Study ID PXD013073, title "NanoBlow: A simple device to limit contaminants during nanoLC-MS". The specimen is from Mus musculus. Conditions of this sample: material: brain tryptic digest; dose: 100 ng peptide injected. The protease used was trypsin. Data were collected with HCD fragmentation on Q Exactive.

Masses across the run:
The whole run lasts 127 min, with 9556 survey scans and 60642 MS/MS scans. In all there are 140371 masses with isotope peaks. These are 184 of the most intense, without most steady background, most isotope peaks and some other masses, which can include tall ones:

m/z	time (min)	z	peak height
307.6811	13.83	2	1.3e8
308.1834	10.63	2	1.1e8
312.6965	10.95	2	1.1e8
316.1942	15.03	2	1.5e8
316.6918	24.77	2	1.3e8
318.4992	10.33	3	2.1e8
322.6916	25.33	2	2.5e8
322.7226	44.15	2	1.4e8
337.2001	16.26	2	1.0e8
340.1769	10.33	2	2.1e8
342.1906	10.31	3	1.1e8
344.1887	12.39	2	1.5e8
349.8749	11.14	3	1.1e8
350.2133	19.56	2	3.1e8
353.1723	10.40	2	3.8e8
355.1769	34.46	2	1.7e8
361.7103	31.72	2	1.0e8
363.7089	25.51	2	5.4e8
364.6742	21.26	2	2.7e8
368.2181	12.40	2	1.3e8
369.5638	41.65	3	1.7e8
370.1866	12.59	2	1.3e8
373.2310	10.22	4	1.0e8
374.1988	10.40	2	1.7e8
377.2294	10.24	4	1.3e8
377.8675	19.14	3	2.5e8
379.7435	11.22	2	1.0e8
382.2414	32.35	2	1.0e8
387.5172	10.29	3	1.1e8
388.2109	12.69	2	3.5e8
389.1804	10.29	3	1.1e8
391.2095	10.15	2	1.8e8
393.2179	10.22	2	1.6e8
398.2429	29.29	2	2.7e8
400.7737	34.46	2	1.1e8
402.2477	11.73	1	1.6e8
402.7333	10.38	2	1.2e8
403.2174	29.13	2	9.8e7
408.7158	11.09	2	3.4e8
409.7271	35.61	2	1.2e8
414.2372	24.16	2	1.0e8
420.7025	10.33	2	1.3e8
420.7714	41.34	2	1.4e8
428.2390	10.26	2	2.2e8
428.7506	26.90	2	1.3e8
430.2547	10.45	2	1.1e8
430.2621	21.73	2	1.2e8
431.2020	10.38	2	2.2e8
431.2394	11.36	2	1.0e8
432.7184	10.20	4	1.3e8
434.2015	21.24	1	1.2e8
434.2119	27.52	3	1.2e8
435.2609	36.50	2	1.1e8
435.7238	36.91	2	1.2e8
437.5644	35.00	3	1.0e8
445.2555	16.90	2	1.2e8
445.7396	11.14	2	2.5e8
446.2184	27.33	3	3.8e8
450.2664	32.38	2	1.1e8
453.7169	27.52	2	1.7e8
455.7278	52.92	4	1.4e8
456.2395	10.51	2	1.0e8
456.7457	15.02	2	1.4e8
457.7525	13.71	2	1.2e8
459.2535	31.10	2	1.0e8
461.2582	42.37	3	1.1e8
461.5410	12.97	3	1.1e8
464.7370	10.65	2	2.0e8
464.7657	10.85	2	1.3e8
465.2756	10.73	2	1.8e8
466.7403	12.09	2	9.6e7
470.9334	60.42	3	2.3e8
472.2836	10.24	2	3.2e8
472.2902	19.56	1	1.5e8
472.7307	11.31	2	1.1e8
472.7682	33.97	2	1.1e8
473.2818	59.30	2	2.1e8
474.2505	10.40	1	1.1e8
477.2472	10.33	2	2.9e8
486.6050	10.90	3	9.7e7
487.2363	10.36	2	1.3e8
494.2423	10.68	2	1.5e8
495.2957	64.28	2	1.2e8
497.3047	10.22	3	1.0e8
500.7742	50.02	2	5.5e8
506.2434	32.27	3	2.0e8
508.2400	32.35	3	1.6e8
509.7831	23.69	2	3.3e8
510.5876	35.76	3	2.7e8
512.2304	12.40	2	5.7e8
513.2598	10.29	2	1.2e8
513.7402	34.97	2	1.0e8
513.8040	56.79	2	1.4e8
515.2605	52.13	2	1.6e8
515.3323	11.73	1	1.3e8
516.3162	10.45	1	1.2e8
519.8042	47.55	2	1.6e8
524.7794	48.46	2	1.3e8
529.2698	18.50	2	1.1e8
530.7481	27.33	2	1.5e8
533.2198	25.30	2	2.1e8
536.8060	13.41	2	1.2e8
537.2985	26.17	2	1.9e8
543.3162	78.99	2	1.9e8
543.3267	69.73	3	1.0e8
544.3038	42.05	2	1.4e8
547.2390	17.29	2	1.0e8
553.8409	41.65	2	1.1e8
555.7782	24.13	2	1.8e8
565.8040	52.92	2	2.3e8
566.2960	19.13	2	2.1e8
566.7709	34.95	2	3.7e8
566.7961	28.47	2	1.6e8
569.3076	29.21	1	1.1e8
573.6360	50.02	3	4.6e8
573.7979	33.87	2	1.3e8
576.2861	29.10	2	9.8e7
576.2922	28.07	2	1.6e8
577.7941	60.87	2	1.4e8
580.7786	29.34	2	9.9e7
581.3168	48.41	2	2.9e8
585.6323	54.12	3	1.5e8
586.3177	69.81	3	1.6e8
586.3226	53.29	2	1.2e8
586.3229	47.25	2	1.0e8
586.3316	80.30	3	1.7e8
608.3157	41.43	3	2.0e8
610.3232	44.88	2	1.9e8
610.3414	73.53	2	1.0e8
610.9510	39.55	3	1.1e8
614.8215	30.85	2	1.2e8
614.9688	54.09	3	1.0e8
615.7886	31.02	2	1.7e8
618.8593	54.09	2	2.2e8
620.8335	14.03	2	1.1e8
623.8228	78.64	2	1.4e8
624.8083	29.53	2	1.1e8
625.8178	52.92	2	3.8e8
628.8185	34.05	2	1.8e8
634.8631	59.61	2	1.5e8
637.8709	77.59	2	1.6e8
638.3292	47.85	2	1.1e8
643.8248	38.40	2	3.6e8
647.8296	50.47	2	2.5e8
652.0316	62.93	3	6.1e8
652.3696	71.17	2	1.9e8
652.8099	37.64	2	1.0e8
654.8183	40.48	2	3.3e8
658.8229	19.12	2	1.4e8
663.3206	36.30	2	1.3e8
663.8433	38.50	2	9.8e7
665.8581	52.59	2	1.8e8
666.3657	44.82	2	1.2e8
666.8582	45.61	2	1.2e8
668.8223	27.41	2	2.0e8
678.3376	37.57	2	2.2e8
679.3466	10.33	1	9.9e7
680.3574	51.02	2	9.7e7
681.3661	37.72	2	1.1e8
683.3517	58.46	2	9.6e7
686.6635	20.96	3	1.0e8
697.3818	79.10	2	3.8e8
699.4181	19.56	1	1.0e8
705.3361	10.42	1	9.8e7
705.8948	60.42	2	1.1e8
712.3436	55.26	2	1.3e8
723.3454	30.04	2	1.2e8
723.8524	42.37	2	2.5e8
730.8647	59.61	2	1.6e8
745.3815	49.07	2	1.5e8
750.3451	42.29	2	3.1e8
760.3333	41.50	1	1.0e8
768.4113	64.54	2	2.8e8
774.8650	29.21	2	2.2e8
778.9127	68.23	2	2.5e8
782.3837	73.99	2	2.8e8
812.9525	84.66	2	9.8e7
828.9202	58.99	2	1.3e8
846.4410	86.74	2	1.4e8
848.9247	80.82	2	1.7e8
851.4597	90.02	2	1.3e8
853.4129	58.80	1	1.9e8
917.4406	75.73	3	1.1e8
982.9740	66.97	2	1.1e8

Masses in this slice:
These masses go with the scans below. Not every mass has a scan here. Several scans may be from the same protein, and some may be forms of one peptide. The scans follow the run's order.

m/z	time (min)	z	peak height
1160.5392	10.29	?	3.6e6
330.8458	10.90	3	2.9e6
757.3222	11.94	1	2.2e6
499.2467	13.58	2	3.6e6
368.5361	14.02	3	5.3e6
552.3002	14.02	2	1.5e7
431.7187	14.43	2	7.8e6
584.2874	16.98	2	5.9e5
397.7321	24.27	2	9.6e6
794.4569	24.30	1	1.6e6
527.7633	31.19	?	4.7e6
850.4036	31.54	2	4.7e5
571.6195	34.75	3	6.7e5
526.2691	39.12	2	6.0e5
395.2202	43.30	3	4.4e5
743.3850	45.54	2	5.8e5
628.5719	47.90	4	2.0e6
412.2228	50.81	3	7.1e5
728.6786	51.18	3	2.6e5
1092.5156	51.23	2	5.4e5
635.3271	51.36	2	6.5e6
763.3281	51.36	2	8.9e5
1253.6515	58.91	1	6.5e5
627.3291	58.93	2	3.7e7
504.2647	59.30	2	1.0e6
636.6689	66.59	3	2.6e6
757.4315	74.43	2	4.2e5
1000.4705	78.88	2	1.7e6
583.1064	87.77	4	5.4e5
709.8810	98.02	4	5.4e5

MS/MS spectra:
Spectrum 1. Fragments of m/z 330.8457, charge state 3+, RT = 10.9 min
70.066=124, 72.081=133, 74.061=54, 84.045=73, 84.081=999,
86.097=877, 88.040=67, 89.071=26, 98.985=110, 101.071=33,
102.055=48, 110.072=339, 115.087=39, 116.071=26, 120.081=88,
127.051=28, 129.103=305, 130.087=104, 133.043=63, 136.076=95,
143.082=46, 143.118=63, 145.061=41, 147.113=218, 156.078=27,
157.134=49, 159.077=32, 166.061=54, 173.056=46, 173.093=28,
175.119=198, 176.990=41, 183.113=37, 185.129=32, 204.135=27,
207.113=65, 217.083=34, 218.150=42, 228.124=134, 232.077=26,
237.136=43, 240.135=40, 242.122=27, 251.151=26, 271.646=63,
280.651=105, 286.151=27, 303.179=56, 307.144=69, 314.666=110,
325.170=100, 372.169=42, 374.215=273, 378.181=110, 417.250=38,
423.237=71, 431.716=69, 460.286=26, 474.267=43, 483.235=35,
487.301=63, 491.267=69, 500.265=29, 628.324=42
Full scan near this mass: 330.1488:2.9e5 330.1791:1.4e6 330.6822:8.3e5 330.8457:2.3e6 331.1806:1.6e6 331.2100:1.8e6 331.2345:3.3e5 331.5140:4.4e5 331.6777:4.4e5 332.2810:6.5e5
Ions assigned:
y1: 147.11
y1^2+: 74.06
y2: 307.14
y3: 378.18
y4: 491.27
y5: 628.32
y5^2+: 314.67
y7^2+: 431.72
b4: 500.27
y1-H2O: 129.10
y1-NH3: 130.09
b2-NH3: 183.11
b4-NH3: 483.24
b4-NH3^2+: 242.12
parent-NH3^3+: 325.17
internal AYH: 372.17
immonium K-NH3: 84.08
immonium L/I: 86.10
immonium H: 110.07
immonium C(cam): 133.04
immonium Y: 136.08
Rank 1: KAYHLAC(+57.02)K (prob. 99%)
From: Protein kinase C and casein kinase substrate in neurons protein 1 (Pacsin1, Q61644)

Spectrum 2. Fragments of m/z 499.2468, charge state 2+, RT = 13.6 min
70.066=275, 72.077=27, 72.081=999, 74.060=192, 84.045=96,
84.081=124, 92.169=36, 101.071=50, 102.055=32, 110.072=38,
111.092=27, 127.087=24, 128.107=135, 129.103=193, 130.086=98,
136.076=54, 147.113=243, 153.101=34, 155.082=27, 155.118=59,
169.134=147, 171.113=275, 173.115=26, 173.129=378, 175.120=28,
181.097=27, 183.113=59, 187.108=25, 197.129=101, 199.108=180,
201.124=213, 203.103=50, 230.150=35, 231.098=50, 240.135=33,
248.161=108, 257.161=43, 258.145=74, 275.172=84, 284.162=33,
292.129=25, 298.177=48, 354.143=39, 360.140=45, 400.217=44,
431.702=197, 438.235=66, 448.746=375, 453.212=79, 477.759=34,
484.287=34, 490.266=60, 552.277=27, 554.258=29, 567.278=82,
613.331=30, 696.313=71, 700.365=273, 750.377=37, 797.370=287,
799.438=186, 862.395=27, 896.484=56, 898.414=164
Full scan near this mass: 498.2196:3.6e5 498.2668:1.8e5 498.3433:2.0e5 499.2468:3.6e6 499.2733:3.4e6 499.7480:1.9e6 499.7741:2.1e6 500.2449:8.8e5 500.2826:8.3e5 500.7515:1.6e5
Ions assigned:
y1: 147.11
y2: 275.17
y3: 438.24
y4: 567.28
y6: 797.37
y7: 898.41
b2: 201.12
y1-H2O: 129.10
y1-NH3: 130.09
y2-H2O: 257.16
y2-NH3: 258.15
b2-H2O: 183.11
b3-H2O: 284.16
a2: 173.13
internal TT: 203.10
internal TE: 231.10
internal YQ: 292.13
internal TEE: 360.14
immonium V: 72.08
immonium T: 74.06
immonium E-H2O: 84.05
immonium K-NH3: 84.08
immonium Q: 101.07
immonium E: 102.06
immonium Y: 136.08
Rank 1: VTTEEYQK (prob. 99%)
From: MICOS complex subunit Mic19 (Chchd3, Q9CRB9)
Another precursor seems to contribute: TPVSEHVTK, charge 2, m/z 499.27; its peaks: b2 199.11, y2 248.16, b3 298.18, y4 484.29, y5 613.33, y6 700.37, b7 750.38, y7 799.44, y8 896.48

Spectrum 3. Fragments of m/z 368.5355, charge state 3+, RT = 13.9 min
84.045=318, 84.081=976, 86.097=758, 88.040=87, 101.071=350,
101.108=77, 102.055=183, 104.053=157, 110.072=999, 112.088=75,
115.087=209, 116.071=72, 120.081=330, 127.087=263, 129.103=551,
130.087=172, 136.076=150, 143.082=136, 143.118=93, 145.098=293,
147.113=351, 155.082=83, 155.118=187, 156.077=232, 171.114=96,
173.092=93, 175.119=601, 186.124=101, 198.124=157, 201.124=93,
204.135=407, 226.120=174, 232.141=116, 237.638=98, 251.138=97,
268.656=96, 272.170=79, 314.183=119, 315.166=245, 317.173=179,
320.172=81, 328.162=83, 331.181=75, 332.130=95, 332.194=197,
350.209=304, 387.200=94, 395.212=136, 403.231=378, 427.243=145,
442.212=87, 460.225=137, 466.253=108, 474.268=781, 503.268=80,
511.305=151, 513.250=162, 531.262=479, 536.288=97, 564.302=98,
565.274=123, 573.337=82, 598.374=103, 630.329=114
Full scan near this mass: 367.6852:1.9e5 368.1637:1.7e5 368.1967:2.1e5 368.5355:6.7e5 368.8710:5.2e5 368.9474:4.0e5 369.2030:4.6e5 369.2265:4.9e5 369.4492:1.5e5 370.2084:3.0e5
Ions assigned:
y1: 147.11
y2: 204.14
y3: 332.19
y4: 403.23
y5: 474.27
y5^2+: 237.64
y6: 573.34
b3: 331.18
b4: 460.23
b5: 531.26
b6: 630.33
y1-H2O: 129.10
y1-NH3: 130.09
y2-H2O: 186.12
y3-H2O: 314.18
y3-NH3: 315.17
b4-H2O: 442.21
b5-H2O: 513.25
a1: 101.11
a5: 503.27
internal AAQG: 328.16
internal AME: 332.13
immonium E-H2O: 84.05
immonium K-NH3: 84.08
immonium Q: 101.07
immonium E: 102.06
immonium M: 104.05
Rank 1: KAMEAVAAQGK (prob. 99%)
From: Phosphoglycerate mutase 1 (Pgam1, Q9DBJ1) (or a close relative)

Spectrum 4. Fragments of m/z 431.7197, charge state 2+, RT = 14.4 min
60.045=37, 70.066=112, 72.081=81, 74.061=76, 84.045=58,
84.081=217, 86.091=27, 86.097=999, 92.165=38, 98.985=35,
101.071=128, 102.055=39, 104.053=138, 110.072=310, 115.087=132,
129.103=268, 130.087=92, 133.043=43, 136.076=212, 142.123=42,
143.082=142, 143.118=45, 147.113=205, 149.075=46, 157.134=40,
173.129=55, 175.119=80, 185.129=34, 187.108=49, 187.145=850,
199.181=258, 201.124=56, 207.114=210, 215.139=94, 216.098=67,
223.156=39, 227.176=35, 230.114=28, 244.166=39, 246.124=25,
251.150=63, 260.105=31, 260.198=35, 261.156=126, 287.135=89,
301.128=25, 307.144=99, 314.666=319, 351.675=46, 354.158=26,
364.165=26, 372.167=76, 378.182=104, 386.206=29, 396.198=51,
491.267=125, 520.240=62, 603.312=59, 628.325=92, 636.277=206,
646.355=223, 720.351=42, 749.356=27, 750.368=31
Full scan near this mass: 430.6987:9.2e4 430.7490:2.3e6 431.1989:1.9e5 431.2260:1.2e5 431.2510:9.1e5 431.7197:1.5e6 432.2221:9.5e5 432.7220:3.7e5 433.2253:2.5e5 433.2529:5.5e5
Compared with scan 1, this peptide measures about 128.09 Da lighter. Recurring here: scan 1's y1, y2, y3, y4, y5 and y5^2+. Shifted by that mass: scan 1's b4 to 372.17 (b3 here).
Ions assigned:
y1: 147.11
y2: 307.14
y3: 378.18
y4: 491.27
y5: 628.33
y5^2+: 314.67
y6^2+: 396.20
b3: 372.17
y1-H2O: 129.10
y1-NH3: 130.09
b3-H2O: 354.16
a2: 207.11
immonium K-NH3: 84.08
immonium L/I: 86.10
immonium H: 110.07
immonium C(cam): 133.04
immonium Y: 136.08
Rank 1: AYHLAC(+57.02)K (prob. 99%)
From: Protein kinase C and casein kinase substrate in neurons protein 1 (Pacsin1, Q61644)

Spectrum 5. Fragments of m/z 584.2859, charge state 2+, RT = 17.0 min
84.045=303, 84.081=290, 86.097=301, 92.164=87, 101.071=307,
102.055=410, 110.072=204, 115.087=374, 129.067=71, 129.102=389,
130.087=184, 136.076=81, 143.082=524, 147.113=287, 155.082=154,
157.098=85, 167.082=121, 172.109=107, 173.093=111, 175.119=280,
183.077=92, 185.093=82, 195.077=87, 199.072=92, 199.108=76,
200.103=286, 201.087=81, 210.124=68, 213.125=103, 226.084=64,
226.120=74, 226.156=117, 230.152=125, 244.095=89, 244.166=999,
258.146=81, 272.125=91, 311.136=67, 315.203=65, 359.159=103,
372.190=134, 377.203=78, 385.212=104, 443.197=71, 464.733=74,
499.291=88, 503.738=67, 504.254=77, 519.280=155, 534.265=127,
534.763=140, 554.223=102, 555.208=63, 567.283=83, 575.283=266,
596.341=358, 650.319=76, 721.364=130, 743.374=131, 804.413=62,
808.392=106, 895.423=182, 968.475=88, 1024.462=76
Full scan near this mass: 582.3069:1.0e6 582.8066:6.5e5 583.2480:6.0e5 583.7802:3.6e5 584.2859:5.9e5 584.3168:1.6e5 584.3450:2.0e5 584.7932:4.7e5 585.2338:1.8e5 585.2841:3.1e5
Ions assigned:
y1: 147.11
y2: 244.17
y3: 315.20
y5: 499.29
y6: 596.34
y9: 968.48
b2: 200.10
y1-H2O: 129.10
y1-NH3: 130.09
y2-H2O: 226.16
y4-NH3: 385.21
b2-NH3: 183.08
b3-H2O: 311.14
b5-H2O: 554.22
b5-NH3: 555.21
a1: 101.07
a2: 172.11
parent-H2O^2+: 575.28
immonium E-H2O: 84.05
immonium K-NH3: 84.08
immonium E: 102.06
Rank 1: QAENEPPSAPK (prob. 99%)
From: Secretogranin-2 (Scg2, Q03517)

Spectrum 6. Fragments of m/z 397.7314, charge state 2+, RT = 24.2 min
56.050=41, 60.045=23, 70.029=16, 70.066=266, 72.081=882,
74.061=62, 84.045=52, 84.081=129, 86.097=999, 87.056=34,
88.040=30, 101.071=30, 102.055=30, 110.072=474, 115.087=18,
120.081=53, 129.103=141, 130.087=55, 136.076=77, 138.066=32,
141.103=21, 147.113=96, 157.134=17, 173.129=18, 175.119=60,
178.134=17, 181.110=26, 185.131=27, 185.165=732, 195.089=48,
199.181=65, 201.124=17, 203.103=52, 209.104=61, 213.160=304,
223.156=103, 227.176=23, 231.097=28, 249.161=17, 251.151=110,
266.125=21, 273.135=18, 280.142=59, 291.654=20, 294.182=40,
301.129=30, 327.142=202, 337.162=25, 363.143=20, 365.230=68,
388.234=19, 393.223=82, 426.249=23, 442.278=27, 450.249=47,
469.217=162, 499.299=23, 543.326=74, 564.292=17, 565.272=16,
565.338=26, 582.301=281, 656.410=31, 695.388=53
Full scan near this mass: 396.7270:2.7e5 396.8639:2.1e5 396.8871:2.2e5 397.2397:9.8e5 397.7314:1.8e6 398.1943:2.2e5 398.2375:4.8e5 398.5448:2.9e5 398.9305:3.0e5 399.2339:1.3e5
Ions assigned:
y3: 327.14
y5: 469.22
y6: 582.30
y6^2+: 291.65
y7: 695.39
b2: 213.16
y6-NH3: 565.27
a2: 185.17
internal AH-CO: 181.11
internal HG: 195.09
internal LI-CO: 199.18
internal AH: 209.10
internal LI: 227.18
internal AHG: 266.13
internal AAH: 280.14
internal AAHG: 337.16
internal IAAH: 393.22
immonium V: 72.08
immonium L/I: 86.10
immonium N: 87.06
immonium H: 110.07
Rank 1: VLIAAHGN (prob. 90%)
From: Phosphoglycerate mutase 1 (Pgam1, Q9DBJ1) (or a close relative)

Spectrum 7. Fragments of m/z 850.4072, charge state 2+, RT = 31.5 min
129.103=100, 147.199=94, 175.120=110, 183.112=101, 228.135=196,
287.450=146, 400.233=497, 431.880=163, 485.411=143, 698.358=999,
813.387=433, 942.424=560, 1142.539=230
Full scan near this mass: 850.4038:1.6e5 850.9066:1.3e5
Ions assigned:
y1: 175.12
y4: 400.23
y7: 698.36
y8: 813.39
y9: 942.42
y11: 1142.54
b2: 228.14
Rank 1: LNQSDSIEDPNSPAGR (prob. 90%)
From: Protein Hook homolog 3 (Hook3, Q8BUK6)

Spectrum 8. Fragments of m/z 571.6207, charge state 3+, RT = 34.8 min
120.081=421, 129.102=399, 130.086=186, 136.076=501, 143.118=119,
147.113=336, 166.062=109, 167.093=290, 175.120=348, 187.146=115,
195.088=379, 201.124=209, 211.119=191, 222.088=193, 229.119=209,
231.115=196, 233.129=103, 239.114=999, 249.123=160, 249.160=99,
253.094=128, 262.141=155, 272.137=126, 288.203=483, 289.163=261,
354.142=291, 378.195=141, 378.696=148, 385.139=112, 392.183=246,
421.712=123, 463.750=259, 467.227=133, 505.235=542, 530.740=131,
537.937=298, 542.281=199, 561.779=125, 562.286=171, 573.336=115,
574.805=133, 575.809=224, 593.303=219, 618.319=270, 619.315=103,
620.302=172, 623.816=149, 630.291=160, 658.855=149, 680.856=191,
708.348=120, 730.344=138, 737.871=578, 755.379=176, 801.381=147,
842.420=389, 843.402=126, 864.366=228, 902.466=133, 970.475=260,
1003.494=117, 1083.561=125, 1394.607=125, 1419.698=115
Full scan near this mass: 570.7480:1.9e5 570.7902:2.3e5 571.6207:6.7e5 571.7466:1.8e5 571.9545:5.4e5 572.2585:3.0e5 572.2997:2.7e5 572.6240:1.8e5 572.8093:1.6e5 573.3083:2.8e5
Ions assigned:
y1: 175.12
y2: 289.16
y4: 505.24
y5: 618.32
y6: 755.38
y6^2+: 378.20
y7: 842.42
y7^2+: 421.71
y8: 970.48
y9: 1083.56
y9^2+: 542.28
y10^2+: 623.82
y12^2+: 737.87
y13^3+: 537.94
b2: 239.11
b3: 354.14
b4: 467.23
b5: 630.29
y2-NH3: 272.14
a2: 211.12
internal IS: 201.12
internal DL: 229.12
internal HD: 253.09
internal DLY: 392.18
immonium Y: 136.08
Rank 1: THDLYIQSHISENR (prob. 99%)
From: Guanine deaminase (Gda, Q9R111)

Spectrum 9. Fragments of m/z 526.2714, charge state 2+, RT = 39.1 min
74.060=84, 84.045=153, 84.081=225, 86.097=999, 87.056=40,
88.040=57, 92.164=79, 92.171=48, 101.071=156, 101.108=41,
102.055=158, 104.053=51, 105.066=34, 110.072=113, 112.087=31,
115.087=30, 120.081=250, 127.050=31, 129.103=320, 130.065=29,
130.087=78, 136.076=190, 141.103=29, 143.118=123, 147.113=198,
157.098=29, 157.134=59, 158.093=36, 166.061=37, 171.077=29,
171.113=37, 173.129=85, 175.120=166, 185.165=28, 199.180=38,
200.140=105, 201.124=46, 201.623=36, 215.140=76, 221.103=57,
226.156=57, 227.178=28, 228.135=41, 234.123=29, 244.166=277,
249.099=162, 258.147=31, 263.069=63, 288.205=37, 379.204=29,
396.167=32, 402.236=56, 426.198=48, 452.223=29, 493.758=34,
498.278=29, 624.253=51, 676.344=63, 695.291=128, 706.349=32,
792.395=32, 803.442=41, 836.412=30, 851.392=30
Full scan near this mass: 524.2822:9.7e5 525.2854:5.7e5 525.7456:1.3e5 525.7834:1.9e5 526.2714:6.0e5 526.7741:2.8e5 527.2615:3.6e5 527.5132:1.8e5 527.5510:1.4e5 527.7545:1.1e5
Ions assigned:
y1: 147.11
y2: 244.17
y7: 803.44
b2: 249.10
b3: 396.17
b5: 624.25
b6: 695.29
y1-H2O: 129.10
y1-NH3: 130.09
y2-H2O: 226.16
a1: 84.05
a2: 221.10
immonium K-NH3: 84.08
immonium L/I: 86.10
immonium N: 87.06
immonium Q: 101.07
immonium K: 101.11
immonium H: 110.07
immonium F: 120.08
Rank 1: (-17.03)-QHFNNALPK (prob. 99%)
From: Serine/threonine-protein kinase DCLK2 (Dclk2, Q6PGN3)

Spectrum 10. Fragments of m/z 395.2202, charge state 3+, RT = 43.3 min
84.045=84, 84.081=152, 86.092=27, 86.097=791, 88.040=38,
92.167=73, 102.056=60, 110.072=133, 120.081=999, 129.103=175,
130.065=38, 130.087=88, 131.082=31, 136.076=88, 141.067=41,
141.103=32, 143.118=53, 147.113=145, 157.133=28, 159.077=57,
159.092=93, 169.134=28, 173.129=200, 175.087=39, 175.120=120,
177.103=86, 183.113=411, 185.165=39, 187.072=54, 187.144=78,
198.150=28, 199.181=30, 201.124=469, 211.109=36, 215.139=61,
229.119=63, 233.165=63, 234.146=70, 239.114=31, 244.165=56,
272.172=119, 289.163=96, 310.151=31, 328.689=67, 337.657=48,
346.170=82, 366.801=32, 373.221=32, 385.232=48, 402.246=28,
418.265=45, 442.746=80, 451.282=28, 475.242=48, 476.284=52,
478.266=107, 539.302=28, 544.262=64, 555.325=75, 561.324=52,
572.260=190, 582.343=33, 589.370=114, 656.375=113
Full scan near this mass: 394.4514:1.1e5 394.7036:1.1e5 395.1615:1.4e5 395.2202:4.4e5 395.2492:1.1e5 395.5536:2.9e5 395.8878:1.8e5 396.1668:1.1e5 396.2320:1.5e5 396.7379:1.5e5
Ions assigned:
y1: 147.11
y2: 234.15
y4: 418.27
y5: 555.33
y6: 656.38
y6^2+: 328.69
y7^2+: 385.23
y8^2+: 442.75
y9^2+: 478.27
b2: 229.12
y1-H2O: 129.10
y1-NH3: 130.09
b2-H2O: 211.11
a1: 102.06
a2: 201.12
internal THA: 310.15
immonium E-H2O: 84.05
immonium K-NH3: 84.08
immonium L/I: 86.10
immonium D: 88.04
immonium H: 110.07
Rank 1: EVADITHALSK (prob. 99%)
From: Rab3 GTPase-activating protein catalytic subunit (Rab3gap1, Q80UJ7)

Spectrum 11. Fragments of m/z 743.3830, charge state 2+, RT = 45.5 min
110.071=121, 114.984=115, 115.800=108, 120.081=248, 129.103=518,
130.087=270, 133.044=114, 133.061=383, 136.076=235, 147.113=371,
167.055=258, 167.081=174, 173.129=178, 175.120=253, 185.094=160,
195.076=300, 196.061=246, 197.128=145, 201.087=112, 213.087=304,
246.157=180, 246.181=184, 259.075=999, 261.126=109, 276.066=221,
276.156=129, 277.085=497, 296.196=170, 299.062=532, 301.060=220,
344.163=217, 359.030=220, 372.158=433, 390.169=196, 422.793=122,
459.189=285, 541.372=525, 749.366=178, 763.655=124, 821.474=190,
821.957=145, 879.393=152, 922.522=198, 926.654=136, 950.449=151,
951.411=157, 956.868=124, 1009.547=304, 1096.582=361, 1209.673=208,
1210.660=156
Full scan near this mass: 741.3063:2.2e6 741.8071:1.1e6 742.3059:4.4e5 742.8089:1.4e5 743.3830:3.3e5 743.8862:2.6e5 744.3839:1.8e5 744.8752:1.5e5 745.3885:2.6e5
Ions assigned: no assignments
Rank 1: no reliable match

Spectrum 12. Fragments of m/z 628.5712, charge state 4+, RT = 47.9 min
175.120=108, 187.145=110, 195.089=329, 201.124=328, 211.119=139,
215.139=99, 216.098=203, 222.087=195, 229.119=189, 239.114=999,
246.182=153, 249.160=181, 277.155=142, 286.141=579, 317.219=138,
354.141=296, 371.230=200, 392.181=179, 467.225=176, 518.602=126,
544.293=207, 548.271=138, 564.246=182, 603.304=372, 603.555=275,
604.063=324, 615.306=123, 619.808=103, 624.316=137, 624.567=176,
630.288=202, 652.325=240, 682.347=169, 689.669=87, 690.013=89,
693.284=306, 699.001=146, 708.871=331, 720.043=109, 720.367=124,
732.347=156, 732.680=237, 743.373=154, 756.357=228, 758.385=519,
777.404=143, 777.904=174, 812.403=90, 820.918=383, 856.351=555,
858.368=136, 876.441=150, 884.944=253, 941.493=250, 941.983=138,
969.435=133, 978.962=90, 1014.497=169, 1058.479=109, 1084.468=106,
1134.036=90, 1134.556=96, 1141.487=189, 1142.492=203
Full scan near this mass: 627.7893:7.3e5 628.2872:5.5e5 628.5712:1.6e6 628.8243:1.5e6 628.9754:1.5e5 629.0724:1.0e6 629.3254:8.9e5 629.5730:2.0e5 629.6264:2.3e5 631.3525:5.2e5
Against scan 8, this peptide measures about 798.42 Da heavier. The peaks in common include scan 8's b2, b3, b4 and b5. Moved by the same mass, divided by the ion's charge: scan 8's y6^2+ to 777.40 (y13^2+ here), y7^2+ to 820.92 (y14^2+ here), y9^2+ to 941.49 (y16^2+ here).
Ions assigned:
y2: 246.18
y3: 317.22
y9^2+: 544.29
y11^2+: 652.33
y12^2+: 708.87
y13^2+: 777.40
y13^3+: 518.60
y14^2+: 820.92
y15^2+: 884.94
y16^2+: 941.49
y17^3+: 682.35
y18^3+: 720.04
y19^3+: 758.39
y20^4+: 603.30
b2: 239.11
b3: 354.14
b4: 467.23
b5: 630.29
b6: 743.37
b9^2+: 548.27
b18^3+: 732.35
y14-NH3^2+: 812.40
y15-NH3^2+: 876.44
y17-NH3^2+: 1014.50
a2: 211.12
parent-NH3^4+: 624.32
internal IS: 201.12
internal QS: 216.10
internal DL: 229.12
internal LY-CO: 249.16
internal LY: 277.16
internal DLY: 392.18
y20^4+ isotope: 603.56
parent-NH3^4+ isotope: 624.57
b18^3+ isotope: 732.68
y13^2+ isotope: 777.90
Rank 1: THDLYIQSHISENREEIEAVK (prob. 99%)
From: Guanine deaminase (Gda, Q9R111)
Another precursor seems to contribute: LGDLYEEEMR, charge 2, m/z 627.79; its peaks: y1 175.12, b3 286.14, y4 564.25, y5 693.28, y6 856.35, y7 969.44, y8 1084.47, y9 1141.49

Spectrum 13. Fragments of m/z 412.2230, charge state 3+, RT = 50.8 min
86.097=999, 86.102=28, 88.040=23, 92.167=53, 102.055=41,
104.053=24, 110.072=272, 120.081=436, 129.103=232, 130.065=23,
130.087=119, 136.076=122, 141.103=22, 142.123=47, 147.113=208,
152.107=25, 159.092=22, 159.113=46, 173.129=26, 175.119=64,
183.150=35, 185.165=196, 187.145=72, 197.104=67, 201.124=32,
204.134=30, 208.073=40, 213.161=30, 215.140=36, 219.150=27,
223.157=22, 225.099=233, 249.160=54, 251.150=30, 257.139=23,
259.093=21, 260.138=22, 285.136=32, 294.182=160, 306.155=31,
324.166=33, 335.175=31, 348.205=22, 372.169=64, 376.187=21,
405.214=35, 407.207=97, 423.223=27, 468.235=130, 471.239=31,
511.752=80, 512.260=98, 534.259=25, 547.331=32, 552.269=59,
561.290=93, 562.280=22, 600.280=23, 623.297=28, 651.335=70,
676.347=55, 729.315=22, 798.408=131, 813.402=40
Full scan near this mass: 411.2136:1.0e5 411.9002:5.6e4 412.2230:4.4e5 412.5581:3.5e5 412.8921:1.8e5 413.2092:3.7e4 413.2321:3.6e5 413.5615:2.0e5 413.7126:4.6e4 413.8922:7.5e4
Ions assigned:
y1: 147.11
y2: 294.18
y3: 423.22
y4: 552.27
y5: 651.34
y6: 798.41
y7^2+: 468.24
y8^2+: 511.75
y9^2+: 561.29
b2: 213.16
b8^2+: 471.24
y1-H2O: 129.10
y1-NH3: 130.09
y3-H2O: 405.21
y4-H2O: 534.26
a2: 185.17
internal SH-CO: 197.10
internal SH: 225.10
internal HF-CO: 257.14
internal EE: 259.09
internal HF: 285.14
internal VSH-H2O: 306.16
internal VSH: 324.17
internal SHF: 372.17
internal FVE: 376.19
immonium L/I: 86.10
immonium E: 102.06
immonium H: 110.07
immonium F: 120.08
Rank 1: LVSHFVEEFK (prob. 99%)
From: Heat shock 70 kDa protein 1A (Hspa1a, Q61696) (or a close relative)

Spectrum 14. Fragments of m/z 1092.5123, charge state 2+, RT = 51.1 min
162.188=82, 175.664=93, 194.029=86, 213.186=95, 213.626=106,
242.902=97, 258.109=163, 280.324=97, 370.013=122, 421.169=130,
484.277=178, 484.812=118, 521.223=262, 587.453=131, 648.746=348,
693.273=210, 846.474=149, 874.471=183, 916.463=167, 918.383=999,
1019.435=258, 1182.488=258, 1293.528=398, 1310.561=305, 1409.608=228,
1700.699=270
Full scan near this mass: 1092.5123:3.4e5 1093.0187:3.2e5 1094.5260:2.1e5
Ions assigned:
y5: 521.22
y7: 693.27
y9: 918.38
y10: 1019.44
y11: 1182.49
y12: 1310.56
y13: 1409.61
b4: 484.28
b7: 874.47
y12-NH3: 1293.53
a7: 846.47
internal QE: 258.11
Rank 1: ILQEYQVQYTPQGDSDDGK (prob. 90%)
From: Glutaminase kidney isoform, mitochondrial (Gls, D3Z7P3)

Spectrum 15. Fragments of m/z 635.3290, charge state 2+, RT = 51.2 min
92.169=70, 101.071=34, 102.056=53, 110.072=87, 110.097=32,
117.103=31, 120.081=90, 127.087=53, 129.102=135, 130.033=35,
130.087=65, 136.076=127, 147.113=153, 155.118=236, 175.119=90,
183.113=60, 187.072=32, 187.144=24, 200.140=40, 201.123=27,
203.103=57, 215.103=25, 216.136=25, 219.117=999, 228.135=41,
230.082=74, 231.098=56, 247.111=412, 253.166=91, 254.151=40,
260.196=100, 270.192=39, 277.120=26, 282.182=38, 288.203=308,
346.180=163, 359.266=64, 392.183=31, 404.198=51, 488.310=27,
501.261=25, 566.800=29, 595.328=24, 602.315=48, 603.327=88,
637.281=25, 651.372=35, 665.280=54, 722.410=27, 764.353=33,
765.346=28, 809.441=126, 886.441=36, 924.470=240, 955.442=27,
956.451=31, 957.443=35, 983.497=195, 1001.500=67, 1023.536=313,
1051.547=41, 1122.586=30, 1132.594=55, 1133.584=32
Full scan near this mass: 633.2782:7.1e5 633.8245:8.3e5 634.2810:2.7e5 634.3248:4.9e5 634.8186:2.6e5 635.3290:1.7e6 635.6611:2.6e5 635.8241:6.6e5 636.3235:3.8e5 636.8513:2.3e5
Ions assigned:
y1: 147.11
y2: 260.20
y3: 359.27
y4: 488.31
y5: 651.37
y6: 722.41
y7: 809.44
y8: 924.47
y9: 1023.54
b2: 247.11
b3: 346.18
y1-H2O: 129.10
y1-NH3: 130.09
b2-CH4SO: 183.11
b3-CH4SO: 282.18
a2: 219.12
parent-CH4SO^2+: 603.33
internal VD: 215.10
internal YEV: 392.18
immonium E: 102.06
immonium Y: 136.08
Rank 1: M(+15.99)VVDSAYEVIK (prob. 99%)
From: L-lactate dehydrogenase B chain (Ldhb, P16125)

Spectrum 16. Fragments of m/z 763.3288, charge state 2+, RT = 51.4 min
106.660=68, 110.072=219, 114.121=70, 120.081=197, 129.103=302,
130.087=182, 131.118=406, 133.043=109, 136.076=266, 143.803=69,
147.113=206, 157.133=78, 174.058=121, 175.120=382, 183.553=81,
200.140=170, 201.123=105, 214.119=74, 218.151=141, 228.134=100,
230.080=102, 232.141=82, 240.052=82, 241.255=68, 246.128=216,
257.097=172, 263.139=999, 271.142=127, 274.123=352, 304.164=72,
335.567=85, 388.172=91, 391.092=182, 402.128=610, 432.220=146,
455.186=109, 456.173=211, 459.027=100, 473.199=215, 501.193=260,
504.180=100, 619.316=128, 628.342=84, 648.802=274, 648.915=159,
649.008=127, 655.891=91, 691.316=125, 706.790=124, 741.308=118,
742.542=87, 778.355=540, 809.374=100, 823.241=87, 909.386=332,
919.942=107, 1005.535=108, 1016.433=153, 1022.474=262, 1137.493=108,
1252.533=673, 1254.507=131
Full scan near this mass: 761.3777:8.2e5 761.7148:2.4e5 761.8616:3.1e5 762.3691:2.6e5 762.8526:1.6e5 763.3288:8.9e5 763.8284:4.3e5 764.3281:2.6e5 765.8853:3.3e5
Ions assigned:
y1: 175.12
y2: 304.16
y3: 432.22
y5: 691.32
y6: 778.36
y7: 909.39
y8: 1022.47
y9: 1137.49
y10: 1252.53
y11^2+: 706.79
b2: 274.12
b4: 504.18
a2: 246.13
internal C(+57.02)N(+0.98)D: 391.09
immonium C(cam): 133.04
Rank 1: LC(+57.02)N(+0.98)DLMSC(+57.02)VQER (prob. 98%)
From: Protein kinase C and casein kinase substrate in neurons protein 1 (Pacsin1, Q61644)

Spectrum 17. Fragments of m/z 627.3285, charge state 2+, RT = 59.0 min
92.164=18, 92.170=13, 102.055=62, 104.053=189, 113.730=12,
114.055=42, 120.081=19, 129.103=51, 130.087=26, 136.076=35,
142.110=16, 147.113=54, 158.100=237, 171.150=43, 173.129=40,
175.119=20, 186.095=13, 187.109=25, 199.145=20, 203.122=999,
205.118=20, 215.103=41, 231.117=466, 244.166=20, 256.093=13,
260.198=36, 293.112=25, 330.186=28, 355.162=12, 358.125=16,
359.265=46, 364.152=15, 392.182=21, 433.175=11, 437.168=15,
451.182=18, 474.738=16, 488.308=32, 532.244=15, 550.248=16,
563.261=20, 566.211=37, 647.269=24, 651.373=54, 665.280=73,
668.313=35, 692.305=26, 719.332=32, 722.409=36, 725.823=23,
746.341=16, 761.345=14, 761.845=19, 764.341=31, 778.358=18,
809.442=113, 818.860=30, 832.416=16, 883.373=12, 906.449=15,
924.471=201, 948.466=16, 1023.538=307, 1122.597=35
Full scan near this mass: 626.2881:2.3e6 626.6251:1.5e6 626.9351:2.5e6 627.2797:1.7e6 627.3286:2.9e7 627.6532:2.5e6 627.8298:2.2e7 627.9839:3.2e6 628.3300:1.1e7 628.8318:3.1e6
Relative to scan 15, this peptide measures about 16.00 Da lighter. Shared peaks include that scan's y2, y3, y4, y5, y6, y7, y8 and y9. Shifted by that mass: that scan's b2 to 231.12, b3 to 330.19.
Ions assigned:
y1: 147.11
y2: 260.20
y3: 359.27
y4: 488.31
y5: 651.37
y6: 722.41
y7: 809.44
y8: 924.47
y9: 1023.54
y10: 1122.60
b2: 231.12
b3: 330.19
b5: 532.24
y1-H2O: 129.10
y1-NH3: 130.09
a2: 203.12
internal VV-CO: 171.15
internal VD-CO: 187.11
internal VV: 199.15
internal VD: 215.10
internal YE: 293.11
internal AYE: 364.15
internal YEV: 392.18
internal DSAY: 437.17
internal SAYE: 451.18
immonium E: 102.06
immonium M: 104.05
immonium Y: 136.08
Rank 1: MVVDSAYEVIK (prob. 99%)
From: L-lactate dehydrogenase B chain (Ldhb, P16125)

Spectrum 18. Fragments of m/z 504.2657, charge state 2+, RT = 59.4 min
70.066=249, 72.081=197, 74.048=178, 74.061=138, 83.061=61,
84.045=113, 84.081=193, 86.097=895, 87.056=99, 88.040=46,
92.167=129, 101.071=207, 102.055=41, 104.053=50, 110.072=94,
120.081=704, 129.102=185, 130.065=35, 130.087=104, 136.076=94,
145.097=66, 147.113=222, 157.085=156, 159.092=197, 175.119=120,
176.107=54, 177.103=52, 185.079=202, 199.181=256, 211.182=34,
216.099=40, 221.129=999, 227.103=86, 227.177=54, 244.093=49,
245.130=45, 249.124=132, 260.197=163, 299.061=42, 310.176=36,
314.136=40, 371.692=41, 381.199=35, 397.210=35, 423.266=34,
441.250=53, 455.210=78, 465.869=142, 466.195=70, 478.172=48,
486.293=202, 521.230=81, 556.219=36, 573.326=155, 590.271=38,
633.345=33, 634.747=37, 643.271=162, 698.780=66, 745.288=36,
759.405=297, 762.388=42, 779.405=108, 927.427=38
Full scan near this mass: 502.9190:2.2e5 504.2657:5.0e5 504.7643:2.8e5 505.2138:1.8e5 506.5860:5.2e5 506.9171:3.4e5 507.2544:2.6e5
Ions assigned:
y1: 147.11
y2: 260.20
y4: 486.29
y5: 573.33
y6: 759.41
b2: 249.12
y1-H2O: 129.10
y1-NH3: 130.09
y6-NH3^2+: 371.69
a1: 74.06
a2: 221.13
internal PE: 227.10
internal SPE: 314.14
immonium P: 70.07
immonium E-H2O: 84.05
immonium K-NH3: 84.08
immonium L/I: 86.10
immonium E: 102.06
immonium F: 120.08
immonium W: 159.09
Rank 1: TFWSPELK (prob. 99%)
From: ERC protein 2 (Erc2, Q6PH08) (or a close relative)

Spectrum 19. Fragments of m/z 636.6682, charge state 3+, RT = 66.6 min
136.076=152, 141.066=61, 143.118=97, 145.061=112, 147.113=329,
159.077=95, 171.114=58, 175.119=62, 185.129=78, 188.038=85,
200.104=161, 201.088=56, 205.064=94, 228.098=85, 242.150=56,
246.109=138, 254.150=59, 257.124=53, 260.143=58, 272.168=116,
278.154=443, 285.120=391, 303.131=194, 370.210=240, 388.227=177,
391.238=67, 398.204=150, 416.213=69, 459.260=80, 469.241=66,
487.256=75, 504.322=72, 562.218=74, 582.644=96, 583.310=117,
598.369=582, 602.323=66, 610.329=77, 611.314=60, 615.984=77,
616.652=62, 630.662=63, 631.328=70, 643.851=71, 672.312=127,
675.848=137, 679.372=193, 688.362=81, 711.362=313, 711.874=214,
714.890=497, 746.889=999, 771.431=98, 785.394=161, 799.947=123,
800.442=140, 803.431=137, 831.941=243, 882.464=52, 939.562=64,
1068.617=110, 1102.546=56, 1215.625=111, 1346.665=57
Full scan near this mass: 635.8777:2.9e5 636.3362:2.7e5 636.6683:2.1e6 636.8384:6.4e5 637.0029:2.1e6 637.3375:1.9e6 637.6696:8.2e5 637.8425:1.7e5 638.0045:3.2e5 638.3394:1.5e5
Ions assigned:
y1: 147.11
y2: 278.15
y3: 391.24
y4: 504.32
y10^2+: 610.33
y11^2+: 675.85
y13^2+: 746.89
y14^2+: 803.43
y15^2+: 831.94
y16^2+: 882.46
b2: 145.06
b3: 246.11
b4: 303.13
b5: 416.21
b6: 487.26
y2-H2O: 260.14
y11-CH4SO^2+: 643.85
y13-CH4SO^2+: 714.89
y14-CH4SO^2+: 771.43
y15-CH4SO^2+: 799.95
b3-H2O: 228.10
b4-H2O: 285.12
b5-H2O: 398.20
b6-H2O: 469.24
a6: 459.26
parent-H2O^3+: 630.66
internal GT-H2O: 141.07
internal GI-CO: 143.12
internal GT: 159.08
internal GI: 171.11
internal IA: 185.13
internal GIA: 242.15
y15-CH4SO^2+ isotope: 800.44
Rank 1: SGTGIAAMSVM(+15.99)RPELIMK (prob. 80%); SGTGIAAM(+15.99)SVMRPELIMK (prob. 20%)
These differ only in where the modification sits.
From: V-type proton ATPase 16 kDa proteolipid subunit c (Atp6v0c, P63082)

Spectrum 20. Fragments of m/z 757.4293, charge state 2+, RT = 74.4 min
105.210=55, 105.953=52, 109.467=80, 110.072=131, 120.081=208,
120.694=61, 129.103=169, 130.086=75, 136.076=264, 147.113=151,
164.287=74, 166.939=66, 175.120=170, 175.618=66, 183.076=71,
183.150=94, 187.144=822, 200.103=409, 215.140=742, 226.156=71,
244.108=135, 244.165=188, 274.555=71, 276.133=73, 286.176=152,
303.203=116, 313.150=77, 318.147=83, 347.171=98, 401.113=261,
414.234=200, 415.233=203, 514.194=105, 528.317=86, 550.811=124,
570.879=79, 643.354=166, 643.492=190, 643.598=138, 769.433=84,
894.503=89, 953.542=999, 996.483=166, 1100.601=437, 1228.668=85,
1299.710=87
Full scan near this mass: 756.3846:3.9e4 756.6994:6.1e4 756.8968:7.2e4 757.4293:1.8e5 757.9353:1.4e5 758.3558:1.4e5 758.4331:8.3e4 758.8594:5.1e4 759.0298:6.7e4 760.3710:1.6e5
Ions assigned:
y1: 147.11
y2: 244.17
y4: 415.23
y5: 528.32
y9: 953.54
y10: 1100.60
y10^2+: 550.81
y11: 1228.67
y12: 1299.71
b2: 215.14
b3: 286.18
b4: 414.23
y1-H2O: 129.10
y1-NH3: 130.09
y2-H2O: 226.16
a2: 187.14
internal AQ: 200.10
internal QF: 276.13
internal PNT: 313.15
internal AQF: 347.17
immonium F: 120.08
Rank 1: TLAQFPNTLLGNPK (prob. 99%)
From: Potassium voltage-gated channel subfamily A member 1 (Kcna1, P16388)

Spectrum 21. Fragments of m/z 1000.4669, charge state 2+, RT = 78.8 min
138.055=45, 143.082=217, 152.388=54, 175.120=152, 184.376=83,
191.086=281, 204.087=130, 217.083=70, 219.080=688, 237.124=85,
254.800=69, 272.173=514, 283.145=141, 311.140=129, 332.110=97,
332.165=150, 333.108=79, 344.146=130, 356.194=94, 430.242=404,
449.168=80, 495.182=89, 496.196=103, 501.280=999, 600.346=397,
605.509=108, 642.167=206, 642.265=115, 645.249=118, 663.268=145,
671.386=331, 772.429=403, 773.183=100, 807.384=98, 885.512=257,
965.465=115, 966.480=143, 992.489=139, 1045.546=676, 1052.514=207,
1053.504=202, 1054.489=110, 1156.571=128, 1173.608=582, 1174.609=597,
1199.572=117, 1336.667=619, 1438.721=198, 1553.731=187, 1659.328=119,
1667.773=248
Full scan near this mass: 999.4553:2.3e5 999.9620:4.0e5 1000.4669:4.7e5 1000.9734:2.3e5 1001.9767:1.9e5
Ions assigned:
y1: 175.12
y2: 272.17
y4: 430.24
y5: 501.28
y6: 600.35
y7: 671.39
y8: 772.43
y9: 885.51
y10: 1045.55
y11: 1173.61
y12: 1336.67
y15: 1667.77
b2: 219.08
b3: 332.17
b6: 663.27
y3-NH3: 356.19
y11-NH3: 1156.57
a2: 191.09
internal DT: 217.08
internal DDT: 332.11
internal IDD: 344.15
y11 isotope: 1174.61
Rank 1: SMIDDTYQC(+57.02)LTAVAGTPR with an M+1 precursor (prob. 90%)
From: Neurochondrin (Ncdn, Q9Z0E0)

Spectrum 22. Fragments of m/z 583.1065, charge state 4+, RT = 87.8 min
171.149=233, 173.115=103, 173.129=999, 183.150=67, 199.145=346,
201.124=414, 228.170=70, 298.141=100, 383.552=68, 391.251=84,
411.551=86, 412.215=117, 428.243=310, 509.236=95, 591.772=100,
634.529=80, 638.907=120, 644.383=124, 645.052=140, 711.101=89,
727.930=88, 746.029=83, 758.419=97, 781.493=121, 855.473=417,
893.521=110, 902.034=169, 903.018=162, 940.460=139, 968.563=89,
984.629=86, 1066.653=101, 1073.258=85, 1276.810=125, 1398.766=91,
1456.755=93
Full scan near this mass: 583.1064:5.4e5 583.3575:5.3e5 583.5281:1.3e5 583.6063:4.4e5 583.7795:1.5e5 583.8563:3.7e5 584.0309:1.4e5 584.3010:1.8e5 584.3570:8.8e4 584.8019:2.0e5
Ions assigned: no assignments
Rank 1: no peptide assigned

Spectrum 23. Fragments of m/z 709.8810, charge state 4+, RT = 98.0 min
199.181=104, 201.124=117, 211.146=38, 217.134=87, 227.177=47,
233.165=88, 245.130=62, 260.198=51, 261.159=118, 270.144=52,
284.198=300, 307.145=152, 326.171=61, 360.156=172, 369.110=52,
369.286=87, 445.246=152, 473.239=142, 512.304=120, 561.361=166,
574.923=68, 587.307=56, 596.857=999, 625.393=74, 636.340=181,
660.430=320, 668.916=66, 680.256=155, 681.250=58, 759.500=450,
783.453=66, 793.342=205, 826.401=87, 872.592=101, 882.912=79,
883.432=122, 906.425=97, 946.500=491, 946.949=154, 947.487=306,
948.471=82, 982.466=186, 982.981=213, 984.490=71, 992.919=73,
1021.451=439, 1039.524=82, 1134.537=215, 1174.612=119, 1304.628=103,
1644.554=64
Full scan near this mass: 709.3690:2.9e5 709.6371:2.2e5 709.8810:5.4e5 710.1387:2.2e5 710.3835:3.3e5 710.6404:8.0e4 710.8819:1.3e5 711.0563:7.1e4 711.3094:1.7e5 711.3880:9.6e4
Ions assigned:
y2: 260.20
y5: 561.36
y6: 660.43
y7: 759.50
y8: 872.59
y22^2+: 1174.61
b2: 261.16
b14^2+: 826.40
b18^2+: 982.98
b19^2+: 1039.52
a2: 233.17
internal AIV: 284.20
Rank 1: LFLN(+0.98)EDDKPHNPMVNAGAIVVTSLIK (prob. 35%); LFLNEDDKPHN(+0.98)PMVNAGAIVVTSLIK (prob. 30%); LFLNEDDKPHNPMVNAGAIVVTSLIK with an M+1 precursor (prob. 10%); LFLNEDDKPHNPMVN(+0.98)AGAIVVTSLIK (prob. 5%)
From: Glutaminase kidney isoform, mitochondrial (Gls, D3Z7P3)

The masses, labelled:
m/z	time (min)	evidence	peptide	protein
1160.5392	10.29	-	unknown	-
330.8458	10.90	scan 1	KAYHLAC(+57.02)K	Pacsin1
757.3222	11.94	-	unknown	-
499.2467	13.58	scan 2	VTTEEYQK	Chchd3
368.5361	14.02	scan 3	KAMEAVAAQGK	Pgam1 (or a close relative)
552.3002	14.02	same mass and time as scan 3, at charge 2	KAMEAVAAQGK	Pgam1 (or a close relative)
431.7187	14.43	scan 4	AYHLAC(+57.02)K	Pacsin1
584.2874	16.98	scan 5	QAENEPPSAPK	Scg2
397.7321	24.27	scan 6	VLIAAHGN	Pgam1 (or a close relative)
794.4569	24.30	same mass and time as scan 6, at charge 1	VLIAAHGN	Pgam1 (or a close relative)
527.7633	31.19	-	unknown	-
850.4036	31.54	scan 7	LNQSDSIEDPNSPAGR	Hook3
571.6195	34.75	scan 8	THDLYIQSHISENR	Gda
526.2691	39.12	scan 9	(-17.03)-QHFNNALPK	Dclk2
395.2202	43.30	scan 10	EVADITHALSK	Rab3gap1
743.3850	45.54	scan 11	unknown	-
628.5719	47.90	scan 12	THDLYIQSHISENREEIEAVK	Gda
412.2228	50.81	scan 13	LVSHFVEEFK	Hspa1a (or a close relative)
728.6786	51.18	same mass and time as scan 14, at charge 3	ILQEYQVQYTPQGDSDDGK	Gls
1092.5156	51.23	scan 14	ILQEYQVQYTPQGDSDDGK	Gls
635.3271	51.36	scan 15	M(+15.99)VVDSAYEVIK	Ldhb
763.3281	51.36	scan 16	LC(+57.02)N(+0.98)DLMSC(+57.02)VQER	Pacsin1
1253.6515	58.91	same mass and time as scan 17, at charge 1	MVVDSAYEVIK	Ldhb
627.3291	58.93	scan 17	MVVDSAYEVIK	Ldhb
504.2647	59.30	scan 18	TFWSPELK	Erc2 (or a close relative)
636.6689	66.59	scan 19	SGTGIAAMSVM(+15.99)RPELIMK (site uncertain)	Atp6v0c
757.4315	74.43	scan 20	TLAQFPNTLLGNPK	Kcna1
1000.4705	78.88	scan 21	SMIDDTYQC(+57.02)LTAVAGTPR with an M+1 precursor	Ncdn
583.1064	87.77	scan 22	unknown	-
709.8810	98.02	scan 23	LFLN(+0.98)EDDKPHNPMVNAGAIVVTSLIK (modification uncertain)	Gls

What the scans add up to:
- Scans 1, 4 and 16: 3 peptides of Protein kinase C and casein kinase substrate in neurons protein 1 (Pacsin1, Q61644). These scans cover residues 35-46 and 155-162 of its 441 residues.
- Scans 3 and 6: 2 peptides of Phosphoglycerate mutase 1 (Pgam1, Q9DBJ1). These scans cover residues 181-188 and 241-251 of its 254 residues. Each could also come from a close relative.
- Scans 8 and 12: 2 peptides of Guanine deaminase (Gda, Q9R111). These scans cover residues 232-252 of its 454 residues.
- Scans 14 and 23: 2 peptides of Glutaminase kidney isoform, mitochondrial (Gls, D3Z7P3). These scans cover residues 326-351 and 643-661 of its 674 residues.